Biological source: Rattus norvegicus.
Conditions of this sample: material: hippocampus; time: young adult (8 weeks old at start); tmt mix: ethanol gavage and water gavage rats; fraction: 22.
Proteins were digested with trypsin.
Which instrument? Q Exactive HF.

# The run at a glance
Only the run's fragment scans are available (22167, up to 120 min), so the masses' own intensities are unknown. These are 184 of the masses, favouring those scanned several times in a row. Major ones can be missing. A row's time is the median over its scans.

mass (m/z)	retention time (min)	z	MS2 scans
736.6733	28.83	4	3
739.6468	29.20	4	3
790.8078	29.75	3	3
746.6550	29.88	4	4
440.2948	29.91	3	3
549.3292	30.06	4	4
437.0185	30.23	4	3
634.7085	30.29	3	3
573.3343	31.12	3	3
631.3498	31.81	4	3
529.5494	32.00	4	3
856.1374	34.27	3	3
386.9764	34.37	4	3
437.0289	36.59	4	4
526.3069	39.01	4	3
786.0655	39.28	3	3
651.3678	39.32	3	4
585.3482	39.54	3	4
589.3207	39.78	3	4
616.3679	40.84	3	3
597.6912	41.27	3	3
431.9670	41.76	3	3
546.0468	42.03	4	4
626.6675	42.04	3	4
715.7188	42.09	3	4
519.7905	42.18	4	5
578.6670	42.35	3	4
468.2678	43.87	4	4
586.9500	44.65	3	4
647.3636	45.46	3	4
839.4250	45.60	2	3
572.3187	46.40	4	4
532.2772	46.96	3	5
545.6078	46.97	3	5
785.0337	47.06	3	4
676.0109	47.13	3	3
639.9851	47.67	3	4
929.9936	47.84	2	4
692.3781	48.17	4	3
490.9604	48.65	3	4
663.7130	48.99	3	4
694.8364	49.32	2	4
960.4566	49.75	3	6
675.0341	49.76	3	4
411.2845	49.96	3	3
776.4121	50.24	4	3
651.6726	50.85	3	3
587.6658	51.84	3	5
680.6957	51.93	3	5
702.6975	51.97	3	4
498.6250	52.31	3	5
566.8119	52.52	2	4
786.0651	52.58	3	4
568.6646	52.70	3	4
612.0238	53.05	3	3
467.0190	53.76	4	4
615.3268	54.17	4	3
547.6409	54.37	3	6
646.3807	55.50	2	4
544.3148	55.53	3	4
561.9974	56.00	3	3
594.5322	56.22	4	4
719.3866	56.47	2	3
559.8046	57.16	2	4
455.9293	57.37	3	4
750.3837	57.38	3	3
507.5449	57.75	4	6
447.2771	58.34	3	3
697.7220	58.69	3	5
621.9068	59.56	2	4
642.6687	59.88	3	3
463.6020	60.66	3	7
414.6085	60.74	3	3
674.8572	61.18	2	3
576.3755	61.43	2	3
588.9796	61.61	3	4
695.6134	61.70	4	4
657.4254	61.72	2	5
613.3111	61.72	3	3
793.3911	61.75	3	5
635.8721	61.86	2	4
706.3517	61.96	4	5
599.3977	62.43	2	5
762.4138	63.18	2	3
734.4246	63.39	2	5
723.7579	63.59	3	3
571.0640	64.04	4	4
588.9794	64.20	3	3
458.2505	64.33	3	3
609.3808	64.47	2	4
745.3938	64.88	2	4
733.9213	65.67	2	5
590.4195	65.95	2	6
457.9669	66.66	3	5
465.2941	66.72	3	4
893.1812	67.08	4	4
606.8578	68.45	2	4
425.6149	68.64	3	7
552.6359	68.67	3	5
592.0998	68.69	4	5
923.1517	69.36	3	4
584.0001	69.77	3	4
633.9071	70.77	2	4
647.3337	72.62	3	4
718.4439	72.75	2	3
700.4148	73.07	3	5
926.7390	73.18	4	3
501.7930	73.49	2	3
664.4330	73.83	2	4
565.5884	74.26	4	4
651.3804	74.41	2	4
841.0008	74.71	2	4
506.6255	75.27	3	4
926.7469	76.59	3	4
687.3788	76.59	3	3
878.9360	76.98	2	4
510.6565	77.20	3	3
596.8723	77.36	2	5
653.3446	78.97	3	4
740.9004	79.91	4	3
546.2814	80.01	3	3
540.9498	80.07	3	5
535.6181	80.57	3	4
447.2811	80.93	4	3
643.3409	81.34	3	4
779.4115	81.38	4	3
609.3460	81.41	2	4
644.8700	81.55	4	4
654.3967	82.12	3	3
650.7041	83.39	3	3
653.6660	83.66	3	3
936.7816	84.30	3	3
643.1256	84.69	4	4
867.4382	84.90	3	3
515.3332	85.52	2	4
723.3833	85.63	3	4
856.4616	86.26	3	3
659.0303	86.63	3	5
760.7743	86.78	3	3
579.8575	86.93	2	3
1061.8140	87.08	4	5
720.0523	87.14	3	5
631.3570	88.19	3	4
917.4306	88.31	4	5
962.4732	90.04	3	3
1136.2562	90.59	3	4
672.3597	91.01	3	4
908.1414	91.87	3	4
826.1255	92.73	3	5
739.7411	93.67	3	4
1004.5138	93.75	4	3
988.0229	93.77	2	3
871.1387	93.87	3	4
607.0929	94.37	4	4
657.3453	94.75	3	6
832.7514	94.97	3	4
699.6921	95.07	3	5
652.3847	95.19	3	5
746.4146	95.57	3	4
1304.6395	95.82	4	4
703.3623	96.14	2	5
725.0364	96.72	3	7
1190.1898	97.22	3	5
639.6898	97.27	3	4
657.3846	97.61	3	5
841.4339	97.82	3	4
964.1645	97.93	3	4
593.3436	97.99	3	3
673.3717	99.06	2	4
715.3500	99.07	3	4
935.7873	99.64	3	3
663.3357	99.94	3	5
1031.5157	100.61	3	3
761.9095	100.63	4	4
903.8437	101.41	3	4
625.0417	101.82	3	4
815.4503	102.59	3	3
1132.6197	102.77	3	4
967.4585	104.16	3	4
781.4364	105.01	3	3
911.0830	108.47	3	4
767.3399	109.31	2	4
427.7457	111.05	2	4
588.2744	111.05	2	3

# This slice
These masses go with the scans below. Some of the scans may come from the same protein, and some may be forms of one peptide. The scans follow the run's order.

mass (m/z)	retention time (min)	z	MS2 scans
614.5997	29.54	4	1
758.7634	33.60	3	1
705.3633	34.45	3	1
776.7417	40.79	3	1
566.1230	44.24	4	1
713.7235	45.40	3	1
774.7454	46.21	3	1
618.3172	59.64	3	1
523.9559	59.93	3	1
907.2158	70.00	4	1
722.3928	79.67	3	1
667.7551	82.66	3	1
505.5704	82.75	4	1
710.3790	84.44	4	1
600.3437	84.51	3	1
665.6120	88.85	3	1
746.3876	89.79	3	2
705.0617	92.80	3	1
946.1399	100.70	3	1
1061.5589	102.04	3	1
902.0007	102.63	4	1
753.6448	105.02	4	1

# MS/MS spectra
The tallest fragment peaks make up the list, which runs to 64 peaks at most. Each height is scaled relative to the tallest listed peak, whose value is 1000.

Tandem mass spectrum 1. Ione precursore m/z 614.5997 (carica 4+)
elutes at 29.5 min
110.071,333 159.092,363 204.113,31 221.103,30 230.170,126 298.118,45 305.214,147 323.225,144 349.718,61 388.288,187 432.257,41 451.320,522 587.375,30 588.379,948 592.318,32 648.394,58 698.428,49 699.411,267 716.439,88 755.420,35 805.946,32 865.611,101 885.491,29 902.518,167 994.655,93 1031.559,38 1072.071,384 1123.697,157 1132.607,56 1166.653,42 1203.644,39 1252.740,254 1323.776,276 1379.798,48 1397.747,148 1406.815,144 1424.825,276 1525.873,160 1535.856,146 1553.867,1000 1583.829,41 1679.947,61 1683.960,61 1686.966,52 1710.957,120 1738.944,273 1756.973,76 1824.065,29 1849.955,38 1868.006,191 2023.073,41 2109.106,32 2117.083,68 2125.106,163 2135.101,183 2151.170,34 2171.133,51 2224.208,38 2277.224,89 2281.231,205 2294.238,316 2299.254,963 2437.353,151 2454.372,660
Putative peptide: (tmtpro)-KK(tmtpro)EEEATEWQHK(tmtpro)
Probability: 0.60
Alternative assignments: K(tmtpro)K(tmtpro)EEEATEWQHK(tmtpro) (0.35)
From: Radixin (Rdx, Q5PQK5)
Peak labels (first sequence): 110.071 is imm(H), 159.092 is imm(W), 305.214 is cleaved tag, 451.320 is y1, 588.379 is y2, 698.428 is y3-H2O, 699.411 is y3-NH3, 716.439 is y3, 865.611 is b2, 885.491 is y4-NH3, 902.518 is y4, 994.655 is b3, 1031.559 is y5, 1123.697 is b4, 1132.607 is y6, 1203.644 is y7, 1252.740 is b5, 1323.776 is b6, 1406.815 is b7-H2O, 1424.825 is b7, 1525.873 is a8, 1535.856 is b8-H2O, 1553.867 is b8, 1868.006 is b10, 2023.073 is y11

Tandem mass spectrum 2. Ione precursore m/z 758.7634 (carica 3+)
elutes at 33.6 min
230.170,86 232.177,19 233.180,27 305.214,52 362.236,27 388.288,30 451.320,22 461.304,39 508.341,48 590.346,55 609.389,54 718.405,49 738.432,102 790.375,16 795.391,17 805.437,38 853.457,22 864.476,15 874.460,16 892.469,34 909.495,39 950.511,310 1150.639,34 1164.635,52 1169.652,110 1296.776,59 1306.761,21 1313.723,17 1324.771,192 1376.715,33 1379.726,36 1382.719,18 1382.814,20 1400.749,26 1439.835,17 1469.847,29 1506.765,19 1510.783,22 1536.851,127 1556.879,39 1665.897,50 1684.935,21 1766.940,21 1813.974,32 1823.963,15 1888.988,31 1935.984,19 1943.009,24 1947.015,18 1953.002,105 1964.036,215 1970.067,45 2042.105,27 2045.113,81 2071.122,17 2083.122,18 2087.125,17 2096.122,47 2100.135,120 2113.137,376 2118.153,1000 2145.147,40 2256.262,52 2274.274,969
Putative peptide: (tmtpro)-GVEQSSK(tmtpro)PDETGK(tmtpro)
Probability: 0.99
Alternative assignments: none close
From: Zinc finger protein 638 (Zfp638, A0ABK0LYF2)
Peak labels: 305.214 is cleaved tag, 362.236 is b1, 451.320 is y1, 461.304 is b2, 508.341 is y2, 590.346 is b3, 609.389 is y3, 718.405 is b4, 738.432 is y4, 805.437 is b5, 853.457 is y5, 864.476 is a6, 874.460 is b6-H2O, 892.469 is b6, 950.511 is y6, 1296.776 is a7, 1306.761 is b7-H2O, 1324.771 is b7, 1382.814 is y7, 1469.847 is y8, 1536.851 is b9, 1556.879 is y9, 1665.897 is b10, 1684.935 is y10, 1766.940 is b11, 1813.974 is y11, 1823.963 is b12, 2274.274 is precursor

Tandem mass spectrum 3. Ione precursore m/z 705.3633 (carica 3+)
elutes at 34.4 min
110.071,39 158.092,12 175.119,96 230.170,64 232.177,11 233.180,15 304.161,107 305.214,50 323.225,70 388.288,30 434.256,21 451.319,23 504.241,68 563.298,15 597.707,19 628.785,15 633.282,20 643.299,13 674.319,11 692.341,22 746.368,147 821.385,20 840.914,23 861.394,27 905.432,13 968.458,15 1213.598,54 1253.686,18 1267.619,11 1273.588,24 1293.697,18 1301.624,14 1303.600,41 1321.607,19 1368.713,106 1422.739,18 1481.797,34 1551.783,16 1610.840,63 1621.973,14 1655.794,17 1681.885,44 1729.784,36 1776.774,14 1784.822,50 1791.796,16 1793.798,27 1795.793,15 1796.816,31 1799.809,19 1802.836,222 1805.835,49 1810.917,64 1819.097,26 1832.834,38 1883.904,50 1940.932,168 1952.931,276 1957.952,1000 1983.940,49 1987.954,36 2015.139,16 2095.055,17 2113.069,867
Putative peptide: (tmtpro)-EEEEK(tmtpro)DIEAEER
Probability: 0.99
Alternative assignments: none close
From: Pro-thyrotropin-releasing hormone (Trh, P01150)
Peak labels: 158.092 is y1-NH3, 175.119 is y1, 304.161 is y2, 305.214 is cleaved tag, 434.256 is b1, 504.241 is y4, 563.298 is b2, 633.282 is y5, 692.341 is b3, 746.368 is y6, 821.385 is b4, 840.914 is y11^2, 861.394 is y7, 1253.686 is b5, 1293.697 is y8, 1368.713 is b6, 1422.739 is y9, 1481.797 is b7, 1551.783 is y10, 1610.840 is b8, 1681.885 is b9, 1810.917 is b10

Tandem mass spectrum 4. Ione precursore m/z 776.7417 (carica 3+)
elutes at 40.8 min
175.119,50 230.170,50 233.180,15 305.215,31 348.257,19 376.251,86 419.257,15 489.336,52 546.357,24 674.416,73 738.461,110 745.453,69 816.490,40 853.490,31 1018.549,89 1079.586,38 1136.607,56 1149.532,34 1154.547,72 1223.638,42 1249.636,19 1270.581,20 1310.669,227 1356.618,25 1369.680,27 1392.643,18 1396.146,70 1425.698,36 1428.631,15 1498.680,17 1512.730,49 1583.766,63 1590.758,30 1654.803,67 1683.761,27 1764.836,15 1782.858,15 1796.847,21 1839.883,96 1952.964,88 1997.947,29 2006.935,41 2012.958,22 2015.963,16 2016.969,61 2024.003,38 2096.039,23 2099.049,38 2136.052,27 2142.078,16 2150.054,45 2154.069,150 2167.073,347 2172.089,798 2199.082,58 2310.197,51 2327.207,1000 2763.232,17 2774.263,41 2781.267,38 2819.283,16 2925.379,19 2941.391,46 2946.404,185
Putative peptide: (tmtpro)-ALGQAASDSSGPEDMK(tmtpro)R
Probability: 0.99
Alternative assignments: none close
From: Nodal modulator 1 (Nomo1, D3ZSA9)
Peak labels: 175.119 is y1, 305.215 is cleaved tag, 348.257 is a1, 376.251 is b1, 489.336 is b2, 546.357 is b3, 674.416 is b4, 738.461 is y3, 745.453 is b5, 816.490 is b6, 853.490 is y4, 1018.549 is b8, 1079.586 is y6, 1136.607 is y7, 1223.638 is y8, 1249.636 is b11, 1310.669 is y9, 1425.698 is y10, 1512.730 is y11, 1583.766 is y12, 1590.758 is b14, 1654.803 is y13, 1764.836 is y14-H2O, 1782.858 is y14, 1839.883 is y15, 1952.964 is y16

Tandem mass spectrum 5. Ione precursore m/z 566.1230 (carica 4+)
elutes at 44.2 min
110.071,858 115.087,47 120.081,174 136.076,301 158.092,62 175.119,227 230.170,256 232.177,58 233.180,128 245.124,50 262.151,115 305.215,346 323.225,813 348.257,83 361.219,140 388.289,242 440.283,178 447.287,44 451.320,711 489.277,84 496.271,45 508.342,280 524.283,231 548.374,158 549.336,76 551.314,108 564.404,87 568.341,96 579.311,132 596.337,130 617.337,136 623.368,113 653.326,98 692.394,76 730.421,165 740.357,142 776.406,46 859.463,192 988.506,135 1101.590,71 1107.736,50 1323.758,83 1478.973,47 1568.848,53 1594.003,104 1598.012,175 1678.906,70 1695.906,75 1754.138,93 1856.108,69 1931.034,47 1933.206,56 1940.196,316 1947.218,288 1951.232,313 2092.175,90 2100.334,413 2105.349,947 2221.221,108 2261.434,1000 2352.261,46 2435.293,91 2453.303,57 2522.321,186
Putative peptide: (tmtpro)-K(tmtpro)GVITVK(tmtpro)DGK(tmtpro)
Probability: 0.90
Alternative assignments: none close
From: 60 kDa heat shock protein, mitochondrial (Hspd1, P63039)
Peak labels: 305.215 is cleaved tag, 451.320 is y1, 508.342 is y2, 623.368 is y3, 1107.736 is b5, 1754.138 is b8

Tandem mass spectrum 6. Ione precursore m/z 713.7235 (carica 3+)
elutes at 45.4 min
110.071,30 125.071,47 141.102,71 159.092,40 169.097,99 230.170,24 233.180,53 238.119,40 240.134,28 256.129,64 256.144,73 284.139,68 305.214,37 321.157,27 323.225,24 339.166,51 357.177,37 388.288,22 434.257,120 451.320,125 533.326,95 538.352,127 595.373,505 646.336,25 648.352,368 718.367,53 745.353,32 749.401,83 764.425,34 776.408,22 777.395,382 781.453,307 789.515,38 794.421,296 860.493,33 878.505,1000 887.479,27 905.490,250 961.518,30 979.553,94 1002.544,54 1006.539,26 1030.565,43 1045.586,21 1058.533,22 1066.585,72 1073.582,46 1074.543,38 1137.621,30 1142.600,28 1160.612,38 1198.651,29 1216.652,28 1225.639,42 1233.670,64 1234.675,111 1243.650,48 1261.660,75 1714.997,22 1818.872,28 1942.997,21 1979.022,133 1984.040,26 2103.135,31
Putative peptide: EVDEK(tmtpro)PASTPWGSK(tmtpro)
Probability: 0.99
Alternative assignments: none close
From: Actin-related protein 2/3 complex subunit 1A (Arpc1a, Q99PD4)
Peak labels: 141.102 is internal PA-CO, 159.092 is imm(W), 169.097 is internal PA, 238.119 is internal PAS-H2O, 256.129 is internal PAS, 256.144 is internal PW-CO, 284.139 is internal PW, 305.214 is cleaved tag, 357.177 is internal PAST, 451.320 is y1, 538.352 is y2, 595.373 is y3, 764.425 is y4-NH3, 781.453 is y4, 860.493 is y5-H2O, 878.505 is y5, 887.479 is b5-H2O, 905.490 is b5, 979.553 is y6, 1002.544 is b6, 1045.586 is a7, 1066.585 is y7, 1073.582 is b7, 1137.621 is y8, 1142.600 is b8-H2O, 1160.612 is b8, 1233.670 is a9, 1234.675 is y9, 1243.650 is b9-H2O, 1261.660 is b9

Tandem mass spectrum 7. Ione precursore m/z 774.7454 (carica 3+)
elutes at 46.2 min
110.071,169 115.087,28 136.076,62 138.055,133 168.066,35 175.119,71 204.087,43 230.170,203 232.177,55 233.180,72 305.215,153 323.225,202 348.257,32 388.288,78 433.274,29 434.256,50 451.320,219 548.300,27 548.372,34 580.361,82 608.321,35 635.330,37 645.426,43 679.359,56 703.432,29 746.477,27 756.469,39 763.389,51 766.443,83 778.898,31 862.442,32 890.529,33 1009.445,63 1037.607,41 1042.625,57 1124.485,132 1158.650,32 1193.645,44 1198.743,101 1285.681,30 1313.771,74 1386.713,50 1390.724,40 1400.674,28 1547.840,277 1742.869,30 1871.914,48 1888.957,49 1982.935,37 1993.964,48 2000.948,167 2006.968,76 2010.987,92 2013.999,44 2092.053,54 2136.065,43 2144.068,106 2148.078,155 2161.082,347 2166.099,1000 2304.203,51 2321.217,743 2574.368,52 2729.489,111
Putative peptide: (tmtpro)-ENSQMDDK(tmtpro)WEK(tmtpro)
Probability: 0.99
Alternative assignments: none close
From: Vacuolar protein sorting-associated protein 35 (Vps35, A0A8I6AI89)
Peak labels: 305.215 is cleaved tag, 434.256 is b1, 451.320 is y1, 548.300 is b2, 580.361 is y2, 635.330 is b3, 763.389 is b4, 766.443 is y3, 778.898 is b8^2, 1124.485 is b7, 1198.743 is y4, 1313.771 is y5, 1742.869 is b9, 1871.914 is b10, 1888.957 is y10

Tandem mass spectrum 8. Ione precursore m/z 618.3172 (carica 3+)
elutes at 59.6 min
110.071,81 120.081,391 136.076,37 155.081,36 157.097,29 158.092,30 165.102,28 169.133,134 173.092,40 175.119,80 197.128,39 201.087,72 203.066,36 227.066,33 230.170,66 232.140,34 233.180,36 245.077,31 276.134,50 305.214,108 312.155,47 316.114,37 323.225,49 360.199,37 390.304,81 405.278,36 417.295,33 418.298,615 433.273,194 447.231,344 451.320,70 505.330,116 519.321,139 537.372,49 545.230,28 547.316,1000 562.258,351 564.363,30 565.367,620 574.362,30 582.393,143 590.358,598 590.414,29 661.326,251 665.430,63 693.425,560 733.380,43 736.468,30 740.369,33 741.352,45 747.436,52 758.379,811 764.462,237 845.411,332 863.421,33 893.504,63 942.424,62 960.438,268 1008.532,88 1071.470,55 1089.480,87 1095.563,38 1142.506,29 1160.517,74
Putative peptide: (tmtpro)-LFQAEDSPVDSQGR
Probability: 0.99
Alternative assignments: none close
From: Importin-13 (Ipo13, Q9JM04)
Peak labels: 120.081 is imm(F), 158.092 is y1-NH3, 169.133 is internal PV-CO, 173.092 is internal AE-CO, 175.119 is y1, 197.128 is internal PV, 201.087 is internal AE, 203.066 is internal DS, 227.066 is internal ED-H2O, 232.140 is y2, 245.077 is internal ED, 276.134 is internal FQ, 305.214 is cleaved tag, 312.155 is internal PVD, 316.114 is internal AED, 360.199 is y3, 390.304 is a1, 418.298 is b1, 447.231 is y4, 537.372 is a2, 545.230 is y5-NH3, 562.258 is y5, 565.367 is b2, 661.326 is y6, 665.430 is a3, 693.425 is b3, 736.468 is a4, 740.369 is y7-H2O, 741.352 is y7-NH3, 747.436 is b4-NH3, 758.379 is y7, 764.462 is b4, 845.411 is y8, 893.504 is b5, 942.424 is y9-H2O, 960.438 is y9, 1008.532 is b6, 1071.470 is y10-H2O, 1089.480 is y10, 1095.563 is b7, 1142.506 is y11-H2O, 1160.517 is y11

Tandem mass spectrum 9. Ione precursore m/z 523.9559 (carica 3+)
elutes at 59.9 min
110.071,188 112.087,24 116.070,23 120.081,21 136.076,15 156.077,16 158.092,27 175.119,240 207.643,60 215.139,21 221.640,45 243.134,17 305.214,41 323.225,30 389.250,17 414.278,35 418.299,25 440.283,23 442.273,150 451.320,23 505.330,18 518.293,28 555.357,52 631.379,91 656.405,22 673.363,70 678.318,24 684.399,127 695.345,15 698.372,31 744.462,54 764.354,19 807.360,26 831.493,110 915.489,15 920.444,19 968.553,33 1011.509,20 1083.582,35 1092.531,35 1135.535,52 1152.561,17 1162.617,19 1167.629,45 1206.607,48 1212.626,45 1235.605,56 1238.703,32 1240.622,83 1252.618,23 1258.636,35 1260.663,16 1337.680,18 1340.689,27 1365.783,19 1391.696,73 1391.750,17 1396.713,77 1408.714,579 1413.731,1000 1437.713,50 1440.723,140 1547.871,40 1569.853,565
Putative peptide: (tmtpro)-LSQLEGVNVER and a sodium ion in place of a proton (+21.982 Da), position not fixed by the fragments
Probability: 0.40
Alternative assignments: none close
From: Vacuolar protein sorting-associated protein 35 (Vps35, A0A8I6AI89), if the peptide is right
Peak labels: 112.087 is imm(R-NH3), 158.092 is y1-NH3, 175.119 is y1, 305.214 is cleaved tag, 418.299 is b1, 505.330 is b2, 673.363 is y6, 807.360 is y7-NH3, 920.444 is y8-NH3, 1135.535 is y10-NH3, 1152.561 is y10, 1167.629 is b8, 1569.853 is precursor

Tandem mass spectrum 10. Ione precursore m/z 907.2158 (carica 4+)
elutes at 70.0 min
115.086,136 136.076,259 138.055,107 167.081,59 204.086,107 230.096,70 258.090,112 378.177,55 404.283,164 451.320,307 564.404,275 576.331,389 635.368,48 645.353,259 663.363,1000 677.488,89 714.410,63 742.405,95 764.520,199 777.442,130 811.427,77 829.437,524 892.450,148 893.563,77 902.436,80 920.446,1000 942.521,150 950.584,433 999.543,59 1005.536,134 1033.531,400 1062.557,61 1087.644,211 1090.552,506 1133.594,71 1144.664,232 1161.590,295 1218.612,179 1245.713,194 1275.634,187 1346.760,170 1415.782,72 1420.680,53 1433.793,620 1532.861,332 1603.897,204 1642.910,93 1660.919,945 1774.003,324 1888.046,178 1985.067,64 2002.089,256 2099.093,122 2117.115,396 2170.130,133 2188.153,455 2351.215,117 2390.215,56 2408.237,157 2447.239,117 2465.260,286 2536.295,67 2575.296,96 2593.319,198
Putative peptide: (tmtpro)-VGDSPC(cam)IGAGGYADNNLGAVSTTGHGESILK(tmtpro)
Probability: 0.99
Alternative assignments: none close
From: Isoaspartyl peptidase/L-asparaginase (Asrgl1, Q8VI04)
Peak labels: 136.076 is imm(Y), 230.096 is internal PC(cam)-CO, 258.090 is internal PC(cam), 404.283 is b1, 451.320 is y1, 564.404 is y2, 576.331 is b3, 635.368 is a4, 645.353 is b4-H2O, 663.363 is b4, 677.488 is y3, 742.405 is b5-H2O, 764.520 is y4, 892.450 is a6, 893.563 is y5, 902.436 is b6-H2O, 920.446 is b6, 950.584 is y6, 1005.536 is a7, 1033.531 is b7, 1062.557 is a8, 1087.644 is y7, 1090.552 is b8, 1133.594 is a9, 1144.664 is y8, 1161.590 is b9, 1218.612 is b10, 1245.713 is y9, 1275.634 is b11, 1346.760 is y10, 1415.782 is y11-H2O, 1420.680 is b12-H2O, 1433.793 is y11, 1532.861 is y12, 1603.897 is y13, 1642.910 is y14-H2O, 1660.919 is y14, 1774.003 is y15, 1888.046 is y16, 1985.067 is y17-NH3, 2002.089 is y17, 2099.093 is y18-H2O, 2117.115 is y18, 2170.130 is y19-H2O, 2188.153 is y19, 2351.215 is y20, 2390.215 is y21-H2O, 2408.237 is y21, 2447.239 is y22-H2O, 2465.260 is y22, 2536.295 is y23, 2575.296 is y24-H2O, 2593.319 is y24

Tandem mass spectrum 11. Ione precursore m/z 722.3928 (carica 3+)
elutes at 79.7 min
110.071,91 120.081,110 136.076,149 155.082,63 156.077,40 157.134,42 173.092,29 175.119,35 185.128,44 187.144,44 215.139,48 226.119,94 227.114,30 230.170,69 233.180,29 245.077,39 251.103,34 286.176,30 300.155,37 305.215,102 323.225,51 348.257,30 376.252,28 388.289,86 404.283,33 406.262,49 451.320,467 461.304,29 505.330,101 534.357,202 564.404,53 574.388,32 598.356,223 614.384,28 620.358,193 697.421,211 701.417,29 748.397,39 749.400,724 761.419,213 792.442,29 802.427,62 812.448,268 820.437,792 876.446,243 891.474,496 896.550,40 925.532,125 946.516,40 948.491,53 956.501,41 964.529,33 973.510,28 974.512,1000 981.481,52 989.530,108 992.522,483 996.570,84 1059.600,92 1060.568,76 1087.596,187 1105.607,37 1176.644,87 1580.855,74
Putative peptide: (tmtpro)-TVDEAATLALDYM(ox)K(tmtpro)
Probability: 0.99
Alternative assignments: none close
From: Isoaspartyl peptidase/L-asparaginase (Asrgl1, Q8VI04)
Peak labels: 136.076 is imm(Y), 155.082 is internal AT-H2O, 157.134 is internal LA-CO, 173.092 is internal AT, 185.128 is internal LA, 187.144 is internal TL-CO, 215.139 is internal TL, 245.077 is internal DE, 286.176 is internal ATL, 300.155 is internal ALD, 305.215 is cleaved tag, 406.262 is b1, 451.320 is y1, 505.330 is b2, 534.357 is y2-CH4SO, 598.356 is y2, 620.358 is b3, 697.421 is y3-CH4SO, 749.400 is b4, 761.419 is y3, 792.442 is a5, 802.427 is b5-H2O, 812.448 is y4-CH4SO, 820.437 is b5, 876.446 is y4, 891.474 is b6, 925.532 is y5-CH4SO, 964.529 is a7, 974.512 is b7-H2O, 989.530 is y5, 992.522 is b7, 996.570 is y6-CH4SO, 1060.568 is y6, 1087.596 is b8-H2O, 1105.607 is b8, 1176.644 is b9

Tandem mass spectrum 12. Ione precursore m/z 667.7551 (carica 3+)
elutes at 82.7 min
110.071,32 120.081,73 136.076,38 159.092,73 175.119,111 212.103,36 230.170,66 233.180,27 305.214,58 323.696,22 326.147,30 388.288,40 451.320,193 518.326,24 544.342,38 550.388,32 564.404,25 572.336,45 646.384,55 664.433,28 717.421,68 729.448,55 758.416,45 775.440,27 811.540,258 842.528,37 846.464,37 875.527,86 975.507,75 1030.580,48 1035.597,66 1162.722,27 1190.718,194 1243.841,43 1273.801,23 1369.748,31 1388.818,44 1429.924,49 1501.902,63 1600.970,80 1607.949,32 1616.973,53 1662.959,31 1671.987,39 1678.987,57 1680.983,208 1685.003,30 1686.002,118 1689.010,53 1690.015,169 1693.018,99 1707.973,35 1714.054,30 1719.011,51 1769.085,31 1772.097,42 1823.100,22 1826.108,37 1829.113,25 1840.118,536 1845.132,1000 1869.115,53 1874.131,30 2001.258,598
Putative peptide: (tmtpro)-D(-h2o)GIWK(tmtpro)PTLVILR
Probability: 0.85
Alternative assignments: none close
From: Actin-related protein 2/3 complex subunit 1A (Arpc1a, Q99PD4)
Peak labels: 159.092 is imm(W), 175.119 is y1, 305.214 is cleaved tag, 544.342 is a3, 572.336 is b3, 758.416 is b4, 811.540 is y7, 1162.722 is a5, 1190.718 is b5, 1243.841 is y8, 1388.818 is b7, 1429.924 is y9, 1501.902 is b8, 1600.970 is b9, 1714.054 is b10, 2001.258 is precursor

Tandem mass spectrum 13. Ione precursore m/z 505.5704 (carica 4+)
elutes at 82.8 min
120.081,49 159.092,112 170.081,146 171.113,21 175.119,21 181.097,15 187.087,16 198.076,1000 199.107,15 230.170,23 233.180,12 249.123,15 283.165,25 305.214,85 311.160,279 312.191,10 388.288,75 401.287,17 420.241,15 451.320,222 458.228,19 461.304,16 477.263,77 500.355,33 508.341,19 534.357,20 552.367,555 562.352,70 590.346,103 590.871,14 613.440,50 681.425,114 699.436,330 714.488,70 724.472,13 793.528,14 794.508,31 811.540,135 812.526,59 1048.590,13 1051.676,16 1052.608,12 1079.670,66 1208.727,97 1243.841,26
Compared with scan 12, the neutral mass is about 18.01 Da heavier. Shared peaks include scan 12's y1, y7 and y8. Shifted by that mass: scan 12's b3 to 590.346, b5 to 1208.727.
Putative peptide: (tmtpro)-DGIWK(tmtpro)PTLVILR
Probability: 0.99
Alternative assignments: none close
From: Actin-related protein 2/3 complex subunit 1A (Arpc1a, Q99PD4)
Peak labels: 159.092 is imm(W), 175.119 is y1, 305.214 is cleaved tag, 312.191 is internal PTL, 401.287 is y3, 420.241 is b1, 477.263 is b2, 500.355 is y4, 562.352 is a3, 590.346 is b3, 613.440 is y5, 714.488 is y6, 793.528 is y7-H2O, 794.508 is y7-NH3, 811.540 is y7, 1208.727 is b5, 1243.841 is y8

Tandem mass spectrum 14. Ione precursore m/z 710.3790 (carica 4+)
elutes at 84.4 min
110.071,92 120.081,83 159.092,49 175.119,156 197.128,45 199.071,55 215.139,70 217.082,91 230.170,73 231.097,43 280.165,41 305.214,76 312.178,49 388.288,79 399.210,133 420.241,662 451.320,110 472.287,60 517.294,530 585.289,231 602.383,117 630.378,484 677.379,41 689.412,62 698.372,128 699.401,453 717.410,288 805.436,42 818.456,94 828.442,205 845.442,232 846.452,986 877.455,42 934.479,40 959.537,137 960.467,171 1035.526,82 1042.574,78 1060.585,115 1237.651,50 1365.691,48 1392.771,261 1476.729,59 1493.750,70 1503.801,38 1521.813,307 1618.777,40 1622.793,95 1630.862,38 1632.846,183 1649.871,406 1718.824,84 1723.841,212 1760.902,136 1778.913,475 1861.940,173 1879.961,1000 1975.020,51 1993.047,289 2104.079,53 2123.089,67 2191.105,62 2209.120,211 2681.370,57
Putative peptide: (tmtpro)-DPLSEITEQEK(tmtpro)DFLWSHR
Probability: 0.99
Alternative assignments: none close
From: Phosphatidylinositol 4,5-bisphosphate 3-kinase catalytic subunit alpha isoform (Pik3ca, A0A0G2K344)
Peak labels: 110.071 is imm(H), 120.081 is imm(F), 159.092 is imm(W), 175.119 is y1, 197.128 is internal IT-H2O, 199.071 is internal SE-H2O, 215.139 is internal IT, 217.082 is internal SE, 231.097 is internal TE, 305.214 is cleaved tag, 312.178 is y2, 399.210 is y3, 420.241 is b1, 517.294 is b2, 585.289 is y4, 602.383 is a3, 630.378 is b3, 677.379 is internal EK(tmtpro)D, 689.412 is a4, 698.372 is y5, 699.401 is b4-H2O, 717.410 is b4, 805.436 is internal QEK(tmtpro)D, 818.456 is a5, 828.442 is b5-H2O, 845.442 is y6, 846.452 is b5, 959.537 is b6, 960.467 is y7, 1042.574 is b7-H2O, 1060.585 is b7, 1392.771 is y8, 1503.801 is y9-H2O, 1521.813 is y9, 1632.846 is y10-NH3, 1649.871 is y10, 1760.902 is y11-H2O, 1778.913 is y11, 1861.940 is y12-H2O, 1879.961 is y12, 1975.020 is y13-H2O, 1993.047 is y13, 2104.079 is y14-H2O, 2191.105 is y15-H2O, 2209.120 is y15

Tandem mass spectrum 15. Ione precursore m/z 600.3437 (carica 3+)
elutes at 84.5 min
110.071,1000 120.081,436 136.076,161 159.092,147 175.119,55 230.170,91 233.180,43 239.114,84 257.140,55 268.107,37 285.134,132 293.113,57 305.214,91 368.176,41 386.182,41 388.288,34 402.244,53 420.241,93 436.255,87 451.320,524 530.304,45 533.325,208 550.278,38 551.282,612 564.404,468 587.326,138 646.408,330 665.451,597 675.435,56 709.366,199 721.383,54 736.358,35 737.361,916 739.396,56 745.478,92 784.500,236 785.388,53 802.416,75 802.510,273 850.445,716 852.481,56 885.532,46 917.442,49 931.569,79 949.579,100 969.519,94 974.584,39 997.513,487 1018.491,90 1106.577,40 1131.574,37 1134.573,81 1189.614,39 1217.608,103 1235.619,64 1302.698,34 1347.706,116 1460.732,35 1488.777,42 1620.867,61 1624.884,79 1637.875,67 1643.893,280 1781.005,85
Putative peptide: (tmtpro)-MDWIFHTIK(tmtpro)
Probability: 0.99
Alternative assignments: none close
From: Phosphatidylinositol 4,5-bisphosphate 3-kinase catalytic subunit alpha isoform (Pik3ca, A0A0G2K344)
Peak labels: 110.071 is imm(H), 120.081 is imm(F), 159.092 is imm(W), 239.114 is internal HT, 257.140 is internal FH-CO, 285.134 is internal FH, 305.214 is cleaved tag, 386.182 is internal FHT, 436.255 is b1, 451.320 is y1, 551.282 is b2, 564.404 is y2, 665.451 is y3, 709.366 is a3, 737.361 is b3, 784.500 is y4-H2O, 802.510 is y4, 850.445 is b4, 931.569 is y5-H2O, 949.579 is y5, 969.519 is a5, 997.513 is b5, 1106.577 is a6, 1134.573 is b6, 1217.608 is b7-H2O, 1235.619 is b7

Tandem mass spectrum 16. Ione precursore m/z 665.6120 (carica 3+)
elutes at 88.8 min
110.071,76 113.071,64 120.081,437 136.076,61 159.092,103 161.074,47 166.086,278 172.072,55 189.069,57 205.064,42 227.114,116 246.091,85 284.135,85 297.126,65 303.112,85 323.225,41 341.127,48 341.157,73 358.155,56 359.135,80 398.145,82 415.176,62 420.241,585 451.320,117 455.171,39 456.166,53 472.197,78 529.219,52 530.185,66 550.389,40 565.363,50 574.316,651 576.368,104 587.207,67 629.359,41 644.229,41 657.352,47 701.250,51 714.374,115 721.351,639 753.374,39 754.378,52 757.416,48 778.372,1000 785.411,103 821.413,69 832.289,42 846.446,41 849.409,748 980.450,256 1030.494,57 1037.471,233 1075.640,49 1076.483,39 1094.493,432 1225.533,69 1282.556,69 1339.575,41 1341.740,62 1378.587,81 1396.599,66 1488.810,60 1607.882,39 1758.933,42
Putative peptide: (tmtpro)-DPGM(ox)GAMGGMGGGMGGGMF
Probability: 0.99
Alternative assignments: none close
From: 60 kDa heat shock protein, mitochondrial (Hspd1, P63039)
Peak labels: 120.081 is imm(F), 161.074 is internal MG-CO, 166.086 is y1, 172.072 is internal GGG, 189.069 is internal MG, 205.064 is internal GM(ox), 246.091 is internal MGG, 297.126 is y2, 303.112 is internal GGMG, 420.241 is b1, 574.316 is b3, 657.352 is b4-CH4SO, 714.374 is b5-CH4SO, 721.351 is b4, 778.372 is b5, 785.411 is b6-CH4SO, 821.413 is a6, 849.409 is b6, 980.450 is b7, 1030.494 is b9-CH4SO, 1037.471 is b8, 1076.483 is b9-H2O, 1094.493 is b9, 1225.533 is b10, 1282.556 is b11, 1339.575 is b12, 1378.587 is b13-H2O, 1396.599 is b13

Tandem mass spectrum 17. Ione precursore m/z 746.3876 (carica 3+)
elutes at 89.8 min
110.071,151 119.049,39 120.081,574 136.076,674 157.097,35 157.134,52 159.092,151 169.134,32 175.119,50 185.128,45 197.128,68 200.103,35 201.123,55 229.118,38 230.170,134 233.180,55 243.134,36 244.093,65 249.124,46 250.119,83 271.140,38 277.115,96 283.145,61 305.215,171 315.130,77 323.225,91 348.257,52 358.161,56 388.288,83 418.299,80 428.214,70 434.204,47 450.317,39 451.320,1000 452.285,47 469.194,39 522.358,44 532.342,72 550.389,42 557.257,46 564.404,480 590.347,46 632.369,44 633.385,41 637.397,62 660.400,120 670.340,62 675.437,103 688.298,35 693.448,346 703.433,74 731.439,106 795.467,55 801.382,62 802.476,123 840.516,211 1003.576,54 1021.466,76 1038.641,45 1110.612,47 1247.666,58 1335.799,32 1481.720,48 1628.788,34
Putative peptide: IAQDLEMYGVNYFEIK(tmtpro)
Probability: 0.99
Alternative assignments: none close
From: Radixin (Rdx, Q5PQK5)
Peak labels: 120.081 is imm(F), 136.076 is imm(Y), 157.097 is internal GV, 157.134 is a2, 185.128 is b2, 200.103 is internal AQ, 201.123 is internal DL-CO, 229.118 is internal DL, 243.134 is internal LE, 244.093 is internal QD, 271.140 is internal GVN, 305.215 is cleaved tag, 315.130 is internal AQD, 358.161 is internal DLE, 428.214 is b4, 434.204 is internal YGVN, 451.320 is y1, 564.404 is y2, 670.340 is b6, 675.437 is y3-H2O, 693.448 is y3, 801.382 is b7, 840.516 is y4, 1003.576 is y5, 1021.466 is b9

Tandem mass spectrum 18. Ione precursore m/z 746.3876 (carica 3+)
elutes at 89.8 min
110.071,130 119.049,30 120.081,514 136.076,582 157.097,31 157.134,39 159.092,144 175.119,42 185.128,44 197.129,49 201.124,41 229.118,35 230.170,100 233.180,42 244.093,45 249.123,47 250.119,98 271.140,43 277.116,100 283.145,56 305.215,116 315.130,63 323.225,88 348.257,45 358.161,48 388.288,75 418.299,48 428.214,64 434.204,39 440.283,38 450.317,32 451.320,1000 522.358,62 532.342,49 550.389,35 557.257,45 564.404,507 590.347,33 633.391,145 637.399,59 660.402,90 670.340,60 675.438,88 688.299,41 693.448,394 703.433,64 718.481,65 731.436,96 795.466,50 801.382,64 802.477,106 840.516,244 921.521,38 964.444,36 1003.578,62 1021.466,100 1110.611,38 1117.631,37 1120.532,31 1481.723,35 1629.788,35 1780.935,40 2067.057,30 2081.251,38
Same precursor as scan 17 and at about the same time. Shared peaks include scan 17's b6, b7, b9, y1, y2, y3, y4 and y5.
Putative peptide: IAQDLEMYGVNYFEIK(tmtpro)
Probability: 0.99
Alternative assignments: none close
From: Radixin (Rdx, Q5PQK5)
Peak labels: 120.081 is imm(F), 136.076 is imm(Y), 157.097 is internal GV, 157.134 is a2, 185.128 is b2, 201.124 is internal DL-CO, 229.118 is internal DL, 244.093 is internal QD, 271.140 is internal GVN, 305.215 is cleaved tag, 315.130 is internal AQD, 358.161 is internal DLE, 428.214 is b4, 434.204 is internal YGVN, 451.320 is y1, 564.404 is y2, 670.340 is b6, 675.438 is y3-H2O, 693.448 is y3, 801.382 is b7, 840.516 is y4, 964.444 is b8, 1003.578 is y5, 1021.466 is b9, 1117.631 is y6, 1120.532 is b10

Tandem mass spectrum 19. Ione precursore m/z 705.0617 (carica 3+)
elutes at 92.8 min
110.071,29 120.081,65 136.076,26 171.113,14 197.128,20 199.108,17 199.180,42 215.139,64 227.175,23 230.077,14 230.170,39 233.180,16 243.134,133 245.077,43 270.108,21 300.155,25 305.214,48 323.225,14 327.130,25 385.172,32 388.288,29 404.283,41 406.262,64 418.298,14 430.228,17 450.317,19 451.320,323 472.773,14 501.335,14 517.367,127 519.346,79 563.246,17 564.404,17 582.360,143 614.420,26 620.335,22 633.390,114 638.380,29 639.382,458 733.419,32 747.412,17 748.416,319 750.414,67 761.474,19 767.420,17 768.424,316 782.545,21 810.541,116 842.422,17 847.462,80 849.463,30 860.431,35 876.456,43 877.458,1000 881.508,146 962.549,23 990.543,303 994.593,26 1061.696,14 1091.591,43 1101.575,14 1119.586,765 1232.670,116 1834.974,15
Putative peptide: (tmtpro)-TLNDELEIIEGMK(tmtpro)
Probability: 0.99
Alternative assignments: none close
From: 60 kDa heat shock protein, mitochondrial (Hspd1, P63039)
Peak labels: 199.180 is internal II-CO, 215.139 is internal EL-CO, 227.175 is internal II, 230.077 is internal ND, 243.134 is internal EL, 245.077 is internal DE, 300.155 is internal IEG, 305.214 is cleaved tag, 406.262 is b1, 451.320 is y1, 501.335 is b2-H2O, 519.346 is b2, 582.360 is y2, 633.390 is b3, 639.382 is y3, 748.416 is b4, 750.414 is y4-H2O, 768.424 is y4, 849.463 is a5, 860.431 is b5-NH3, 877.458 is b5, 881.508 is y5, 962.549 is a6, 990.543 is b6, 994.593 is y6, 1091.591 is a7, 1101.575 is b7-H2O, 1119.586 is b7, 1232.670 is b8

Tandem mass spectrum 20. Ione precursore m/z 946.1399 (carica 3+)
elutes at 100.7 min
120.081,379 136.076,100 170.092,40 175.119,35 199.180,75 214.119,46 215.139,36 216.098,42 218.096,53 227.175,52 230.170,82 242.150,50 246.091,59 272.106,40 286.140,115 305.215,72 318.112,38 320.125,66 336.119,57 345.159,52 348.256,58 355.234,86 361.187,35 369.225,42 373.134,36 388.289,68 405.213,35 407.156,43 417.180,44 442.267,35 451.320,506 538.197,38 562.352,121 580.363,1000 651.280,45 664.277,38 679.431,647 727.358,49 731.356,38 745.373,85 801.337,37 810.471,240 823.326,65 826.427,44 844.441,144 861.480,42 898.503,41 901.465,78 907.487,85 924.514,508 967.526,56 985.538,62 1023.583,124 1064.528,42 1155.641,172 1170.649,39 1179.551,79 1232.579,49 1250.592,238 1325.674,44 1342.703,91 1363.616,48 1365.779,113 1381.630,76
Putative peptide: ILQSSSEVGYDAMLGDFVNMVEK(tmtpro)
Probability: 0.99
Alternative assignments: none close
From: 60 kDa heat shock protein, mitochondrial (Hspd1, P63039)
Peak labels: 120.081 is imm(F), 136.076 is imm(Y), 199.180 is a2, 214.119 is internal VN, 216.098 is internal QS, 218.096 is internal NM-CO, 227.175 is b2, 242.150 is internal LQ, 246.091 is internal NM, 286.140 is internal EVG, 305.215 is cleaved tag, 318.112 is internal DAM, 320.125 is internal GDF, 336.119 is internal GYD, 345.159 is internal VNM, 355.234 is b3, 361.187 is internal FVN, 407.156 is internal GYDA, 417.180 is internal MLGD, 442.267 is b4, 451.320 is y1, 562.352 is y2-H2O, 580.363 is y2, 679.431 is y3, 727.358 is b7-H2O, 745.373 is b7, 810.471 is y4, 826.427 is b8-H2O, 844.441 is b8, 901.465 is b9, 907.487 is y5-NH3, 924.514 is y5, 1023.583 is y6, 1064.528 is b10, 1170.649 is y7, 1179.551 is b11, 1232.579 is b12-H2O, 1250.592 is b12, 1325.674 is y9-NH3, 1342.703 is y9, 1363.616 is b13-H2O, 1381.630 is b13

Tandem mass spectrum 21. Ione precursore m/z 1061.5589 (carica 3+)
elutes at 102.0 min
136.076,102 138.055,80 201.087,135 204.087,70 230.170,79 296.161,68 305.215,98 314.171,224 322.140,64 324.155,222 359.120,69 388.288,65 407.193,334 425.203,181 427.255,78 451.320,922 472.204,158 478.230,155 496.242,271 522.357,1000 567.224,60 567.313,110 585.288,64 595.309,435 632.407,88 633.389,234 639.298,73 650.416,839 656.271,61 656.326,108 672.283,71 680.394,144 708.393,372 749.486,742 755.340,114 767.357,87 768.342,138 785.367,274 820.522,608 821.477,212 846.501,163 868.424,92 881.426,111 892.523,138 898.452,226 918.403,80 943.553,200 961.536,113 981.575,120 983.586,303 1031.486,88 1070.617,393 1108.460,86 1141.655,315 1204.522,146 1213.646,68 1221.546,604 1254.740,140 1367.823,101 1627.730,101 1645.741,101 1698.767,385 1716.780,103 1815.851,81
Putative peptide: EAILNDEIYC(cam)PPETAVLLASYAVQAK(tmtpro)
Probability: 0.99
Alternative assignments: none close
From: Radixin (Rdx, Q5PQK5)
Peak labels: 136.076 is imm(Y), 201.087 is b2, 296.161 is b3-H2O, 305.215 is cleaved tag, 314.171 is b3, 322.140 is internal ASY, 324.155 is internal PPE, 359.120 is internal NDE, 425.203 is internal PPET, 427.255 is b4, 451.320 is y1, 472.204 is internal LNDE, 496.242 is internal PPETA, 522.357 is y2, 595.309 is internal PPETAV, 632.407 is y3-H2O, 633.389 is y3-NH3, 639.298 is b6-NH3, 650.416 is y3, 656.326 is b6, 749.486 is y4, 767.357 is b7-H2O, 768.342 is b7-NH3, 785.367 is b7, 820.522 is y5, 881.426 is b8-NH3, 898.452 is b8, 981.575 is y16^2, 983.586 is y6, 1070.617 is y7, 1141.655 is y8, 1204.522 is b10-NH3, 1221.546 is b10, 1254.740 is y9, 1367.823 is y10, 1627.730 is b14-H2O, 1645.741 is b14, 1698.767 is b15-H2O, 1716.780 is b15, 1815.851 is b16

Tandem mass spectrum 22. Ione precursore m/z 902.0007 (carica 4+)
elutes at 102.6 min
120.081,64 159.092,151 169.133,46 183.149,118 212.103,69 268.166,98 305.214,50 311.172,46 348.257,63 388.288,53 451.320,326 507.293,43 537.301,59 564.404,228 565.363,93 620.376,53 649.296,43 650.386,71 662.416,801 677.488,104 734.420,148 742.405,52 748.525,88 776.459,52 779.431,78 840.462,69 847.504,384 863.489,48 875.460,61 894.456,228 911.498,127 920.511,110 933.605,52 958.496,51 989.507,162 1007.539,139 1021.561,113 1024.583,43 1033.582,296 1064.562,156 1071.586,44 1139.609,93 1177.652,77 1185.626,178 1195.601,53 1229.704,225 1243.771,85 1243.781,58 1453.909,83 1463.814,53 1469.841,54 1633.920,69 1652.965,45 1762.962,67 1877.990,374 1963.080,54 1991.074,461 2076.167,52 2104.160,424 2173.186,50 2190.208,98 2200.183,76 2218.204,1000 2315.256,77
Putative peptide: (tmtpro)-MALNLWPVPHGLEDLLNPIGVTGSNPNK(tmtpro)
Probability: 0.99
Alternative assignments: none close
From: Phosphatidylinositol 4,5-bisphosphate 3-kinase catalytic subunit alpha isoform (Pik3ca, A0A0G2K344)
Peak labels: 159.092 is imm(W), 212.103 is internal NP, 268.166 is internal PIG, 305.214 is cleaved tag, 451.320 is y1, 507.293 is b2, 565.363 is y2, 620.376 is b3, 649.296 is internal PHGLED, 662.416 is y3, 734.420 is b4, 776.459 is y4, 847.504 is b5, 863.489 is y5, 920.511 is y6, 1021.561 is y7, 1033.582 is b6, 1071.586 is y18^2, 1177.652 is y9, 1229.704 is b8, 1463.814 is b10, 1633.920 is b12, 1762.962 is b13, 1877.990 is b14, 1963.080 is a15, 1991.074 is b15, 2076.167 is a16, 2104.160 is b16, 2190.208 is a17, 2200.183 is b17-H2O, 2218.204 is b17, 2315.256 is b18

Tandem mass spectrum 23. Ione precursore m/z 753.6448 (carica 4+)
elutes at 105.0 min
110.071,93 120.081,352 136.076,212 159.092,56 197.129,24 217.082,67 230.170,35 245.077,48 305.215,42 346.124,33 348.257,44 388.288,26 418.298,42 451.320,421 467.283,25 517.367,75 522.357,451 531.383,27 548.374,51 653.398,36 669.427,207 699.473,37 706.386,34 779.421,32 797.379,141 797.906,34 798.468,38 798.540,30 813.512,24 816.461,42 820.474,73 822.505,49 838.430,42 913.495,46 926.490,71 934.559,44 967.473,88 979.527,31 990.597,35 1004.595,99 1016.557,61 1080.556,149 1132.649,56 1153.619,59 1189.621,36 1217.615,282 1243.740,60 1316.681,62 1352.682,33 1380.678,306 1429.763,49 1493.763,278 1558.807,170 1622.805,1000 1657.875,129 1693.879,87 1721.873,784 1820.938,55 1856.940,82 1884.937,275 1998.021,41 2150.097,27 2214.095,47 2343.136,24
Putative peptide: (tmtpro)-M(ox)AISDELHYLEVYLTDEFAK(tmtpro)
Probability: 0.99
Alternative assignments: none close
From: Vacuolar protein sorting-associated protein 35 (Vps35, A0A8I6AI89)
Peak labels: 110.071 is imm(H), 120.081 is imm(F), 136.076 is imm(Y), 217.082 is internal TD, 245.077 is internal DE, 305.215 is cleaved tag, 346.124 is internal TDE, 451.320 is y1, 522.357 is y2, 669.427 is y3, 798.468 is y4, 838.430 is b5, 913.495 is y5, 967.473 is b6, 1016.557 is b7-CH4SO, 1080.556 is b7, 1153.619 is b8-CH4SO, 1189.621 is a8, 1217.615 is b8, 1316.681 is b9-CH4SO, 1352.682 is a9, 1380.678 is b9, 1429.763 is b10-CH4SO, 1493.763 is b10, 1558.807 is b11-CH4SO, 1622.805 is b11, 1657.875 is b12-CH4SO, 1693.879 is a12, 1721.873 is b12, 1820.938 is b13-CH4SO, 1856.940 is a13, 1884.937 is b13, 1998.021 is b14, 2150.097 is b16-CH4SO, 2214.095 is b16, 2343.136 is b17

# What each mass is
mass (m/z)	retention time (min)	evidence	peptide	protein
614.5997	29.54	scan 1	(tmtpro)-KK(tmtpro)EEEATEWQHK(tmtpro) (site uncertain)	Rdx
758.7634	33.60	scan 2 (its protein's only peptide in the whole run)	(tmtpro)-GVEQSSK(tmtpro)PDETGK(tmtpro)	Zfp638 (rests on one peptide)
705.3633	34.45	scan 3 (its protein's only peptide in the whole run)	(tmtpro)-EEEEK(tmtpro)DIEAEER	Trh (rests on one peptide)
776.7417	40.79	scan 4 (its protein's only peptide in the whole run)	(tmtpro)-ALGQAASDSSGPEDMK(tmtpro)R	Nomo1 (rests on one peptide)
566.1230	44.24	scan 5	(tmtpro)-K(tmtpro)GVITVK(tmtpro)DGK(tmtpro)	Hspd1
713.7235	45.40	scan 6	EVDEK(tmtpro)PASTPWGSK(tmtpro)	Arpc1a
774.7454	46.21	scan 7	(tmtpro)-ENSQMDDK(tmtpro)WEK(tmtpro)	Vps35
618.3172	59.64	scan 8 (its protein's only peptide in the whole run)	(tmtpro)-LFQAEDSPVDSQGR	Ipo13 (rests on one peptide)
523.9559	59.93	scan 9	(tmtpro)-LSQLEGVNVER + a sodium ion in place of a proton (+21.982 Da) (site open) (only a guess)	Vps35, if the peptide is right
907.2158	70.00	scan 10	(tmtpro)-VGDSPC(cam)IGAGGYADNNLGAVSTTGHGESILK(tmtpro)	Asrgl1
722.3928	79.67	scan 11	(tmtpro)-TVDEAATLALDYM(ox)K(tmtpro)	Asrgl1
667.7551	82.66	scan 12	(tmtpro)-D(-h2o)GIWK(tmtpro)PTLVILR	Arpc1a
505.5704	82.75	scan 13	(tmtpro)-DGIWK(tmtpro)PTLVILR	Arpc1a
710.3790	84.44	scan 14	(tmtpro)-DPLSEITEQEK(tmtpro)DFLWSHR	Pik3ca
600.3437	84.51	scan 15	(tmtpro)-MDWIFHTIK(tmtpro)	Pik3ca
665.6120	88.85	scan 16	(tmtpro)-DPGM(ox)GAMGGMGGGMGGGMF	Hspd1
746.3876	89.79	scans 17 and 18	IAQDLEMYGVNYFEIK(tmtpro)	Rdx
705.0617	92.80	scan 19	(tmtpro)-TLNDELEIIEGMK(tmtpro)	Hspd1
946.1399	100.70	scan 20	ILQSSSEVGYDAMLGDFVNMVEK(tmtpro)	Hspd1
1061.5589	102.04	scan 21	EAILNDEIYC(cam)PPETAVLLASYAVQAK(tmtpro)	Rdx
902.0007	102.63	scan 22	(tmtpro)-MALNLWPVPHGLEDLLNPIGVTGSNPNK(tmtpro)	Pik3ca
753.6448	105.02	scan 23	(tmtpro)-M(ox)AISDELHYLEVYLTDEFAK(tmtpro)	Vps35

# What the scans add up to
- Scans 1, 17, 18 and 21: 3 peptides of Radixin (Rdx, Q5PQK5). These scans cover residues 149-174, 235-250 and 478-489 of its 645 residues.
- Scans 5, 16, 19 and 20: 4 peptides of 60 kDa heat shock protein, mitochondrial (Hspd1, P63039). These scans cover residues 196-218, 494-516 and 555-573 of its 573 residues.
- Scans 6, 12 and 13: 2 peptides of Actin-related protein 2/3 complex subunit 1A (Arpc1a, Q99PD4). These scans cover residues 83-94 and 175-188 of its 370 residues.
- Scans 7 and 23: 2 peptides of Vacuolar protein sorting-associated protein 35 (Vps35, A0A8I6AI89). These scans cover residues 68-87 and 545-555 of its 796 residues. Scan 9 may belong here too.
- Scans 10 and 11: 2 peptides of Isoaspartyl peptidase/L-asparaginase (Asrgl1, Q8VI04). These scans cover residues 220-250 and 266-279 of its 333 residues.
- Scans 14, 15 and 22: 3 peptides of Phosphatidylinositol 4,5-bisphosphate 3-kinase catalytic subunit alpha isoform (Pik3ca, A0A0G2K344). These scans cover residues 441-468, 538-555 and 1055-1063 of its 1068 residues.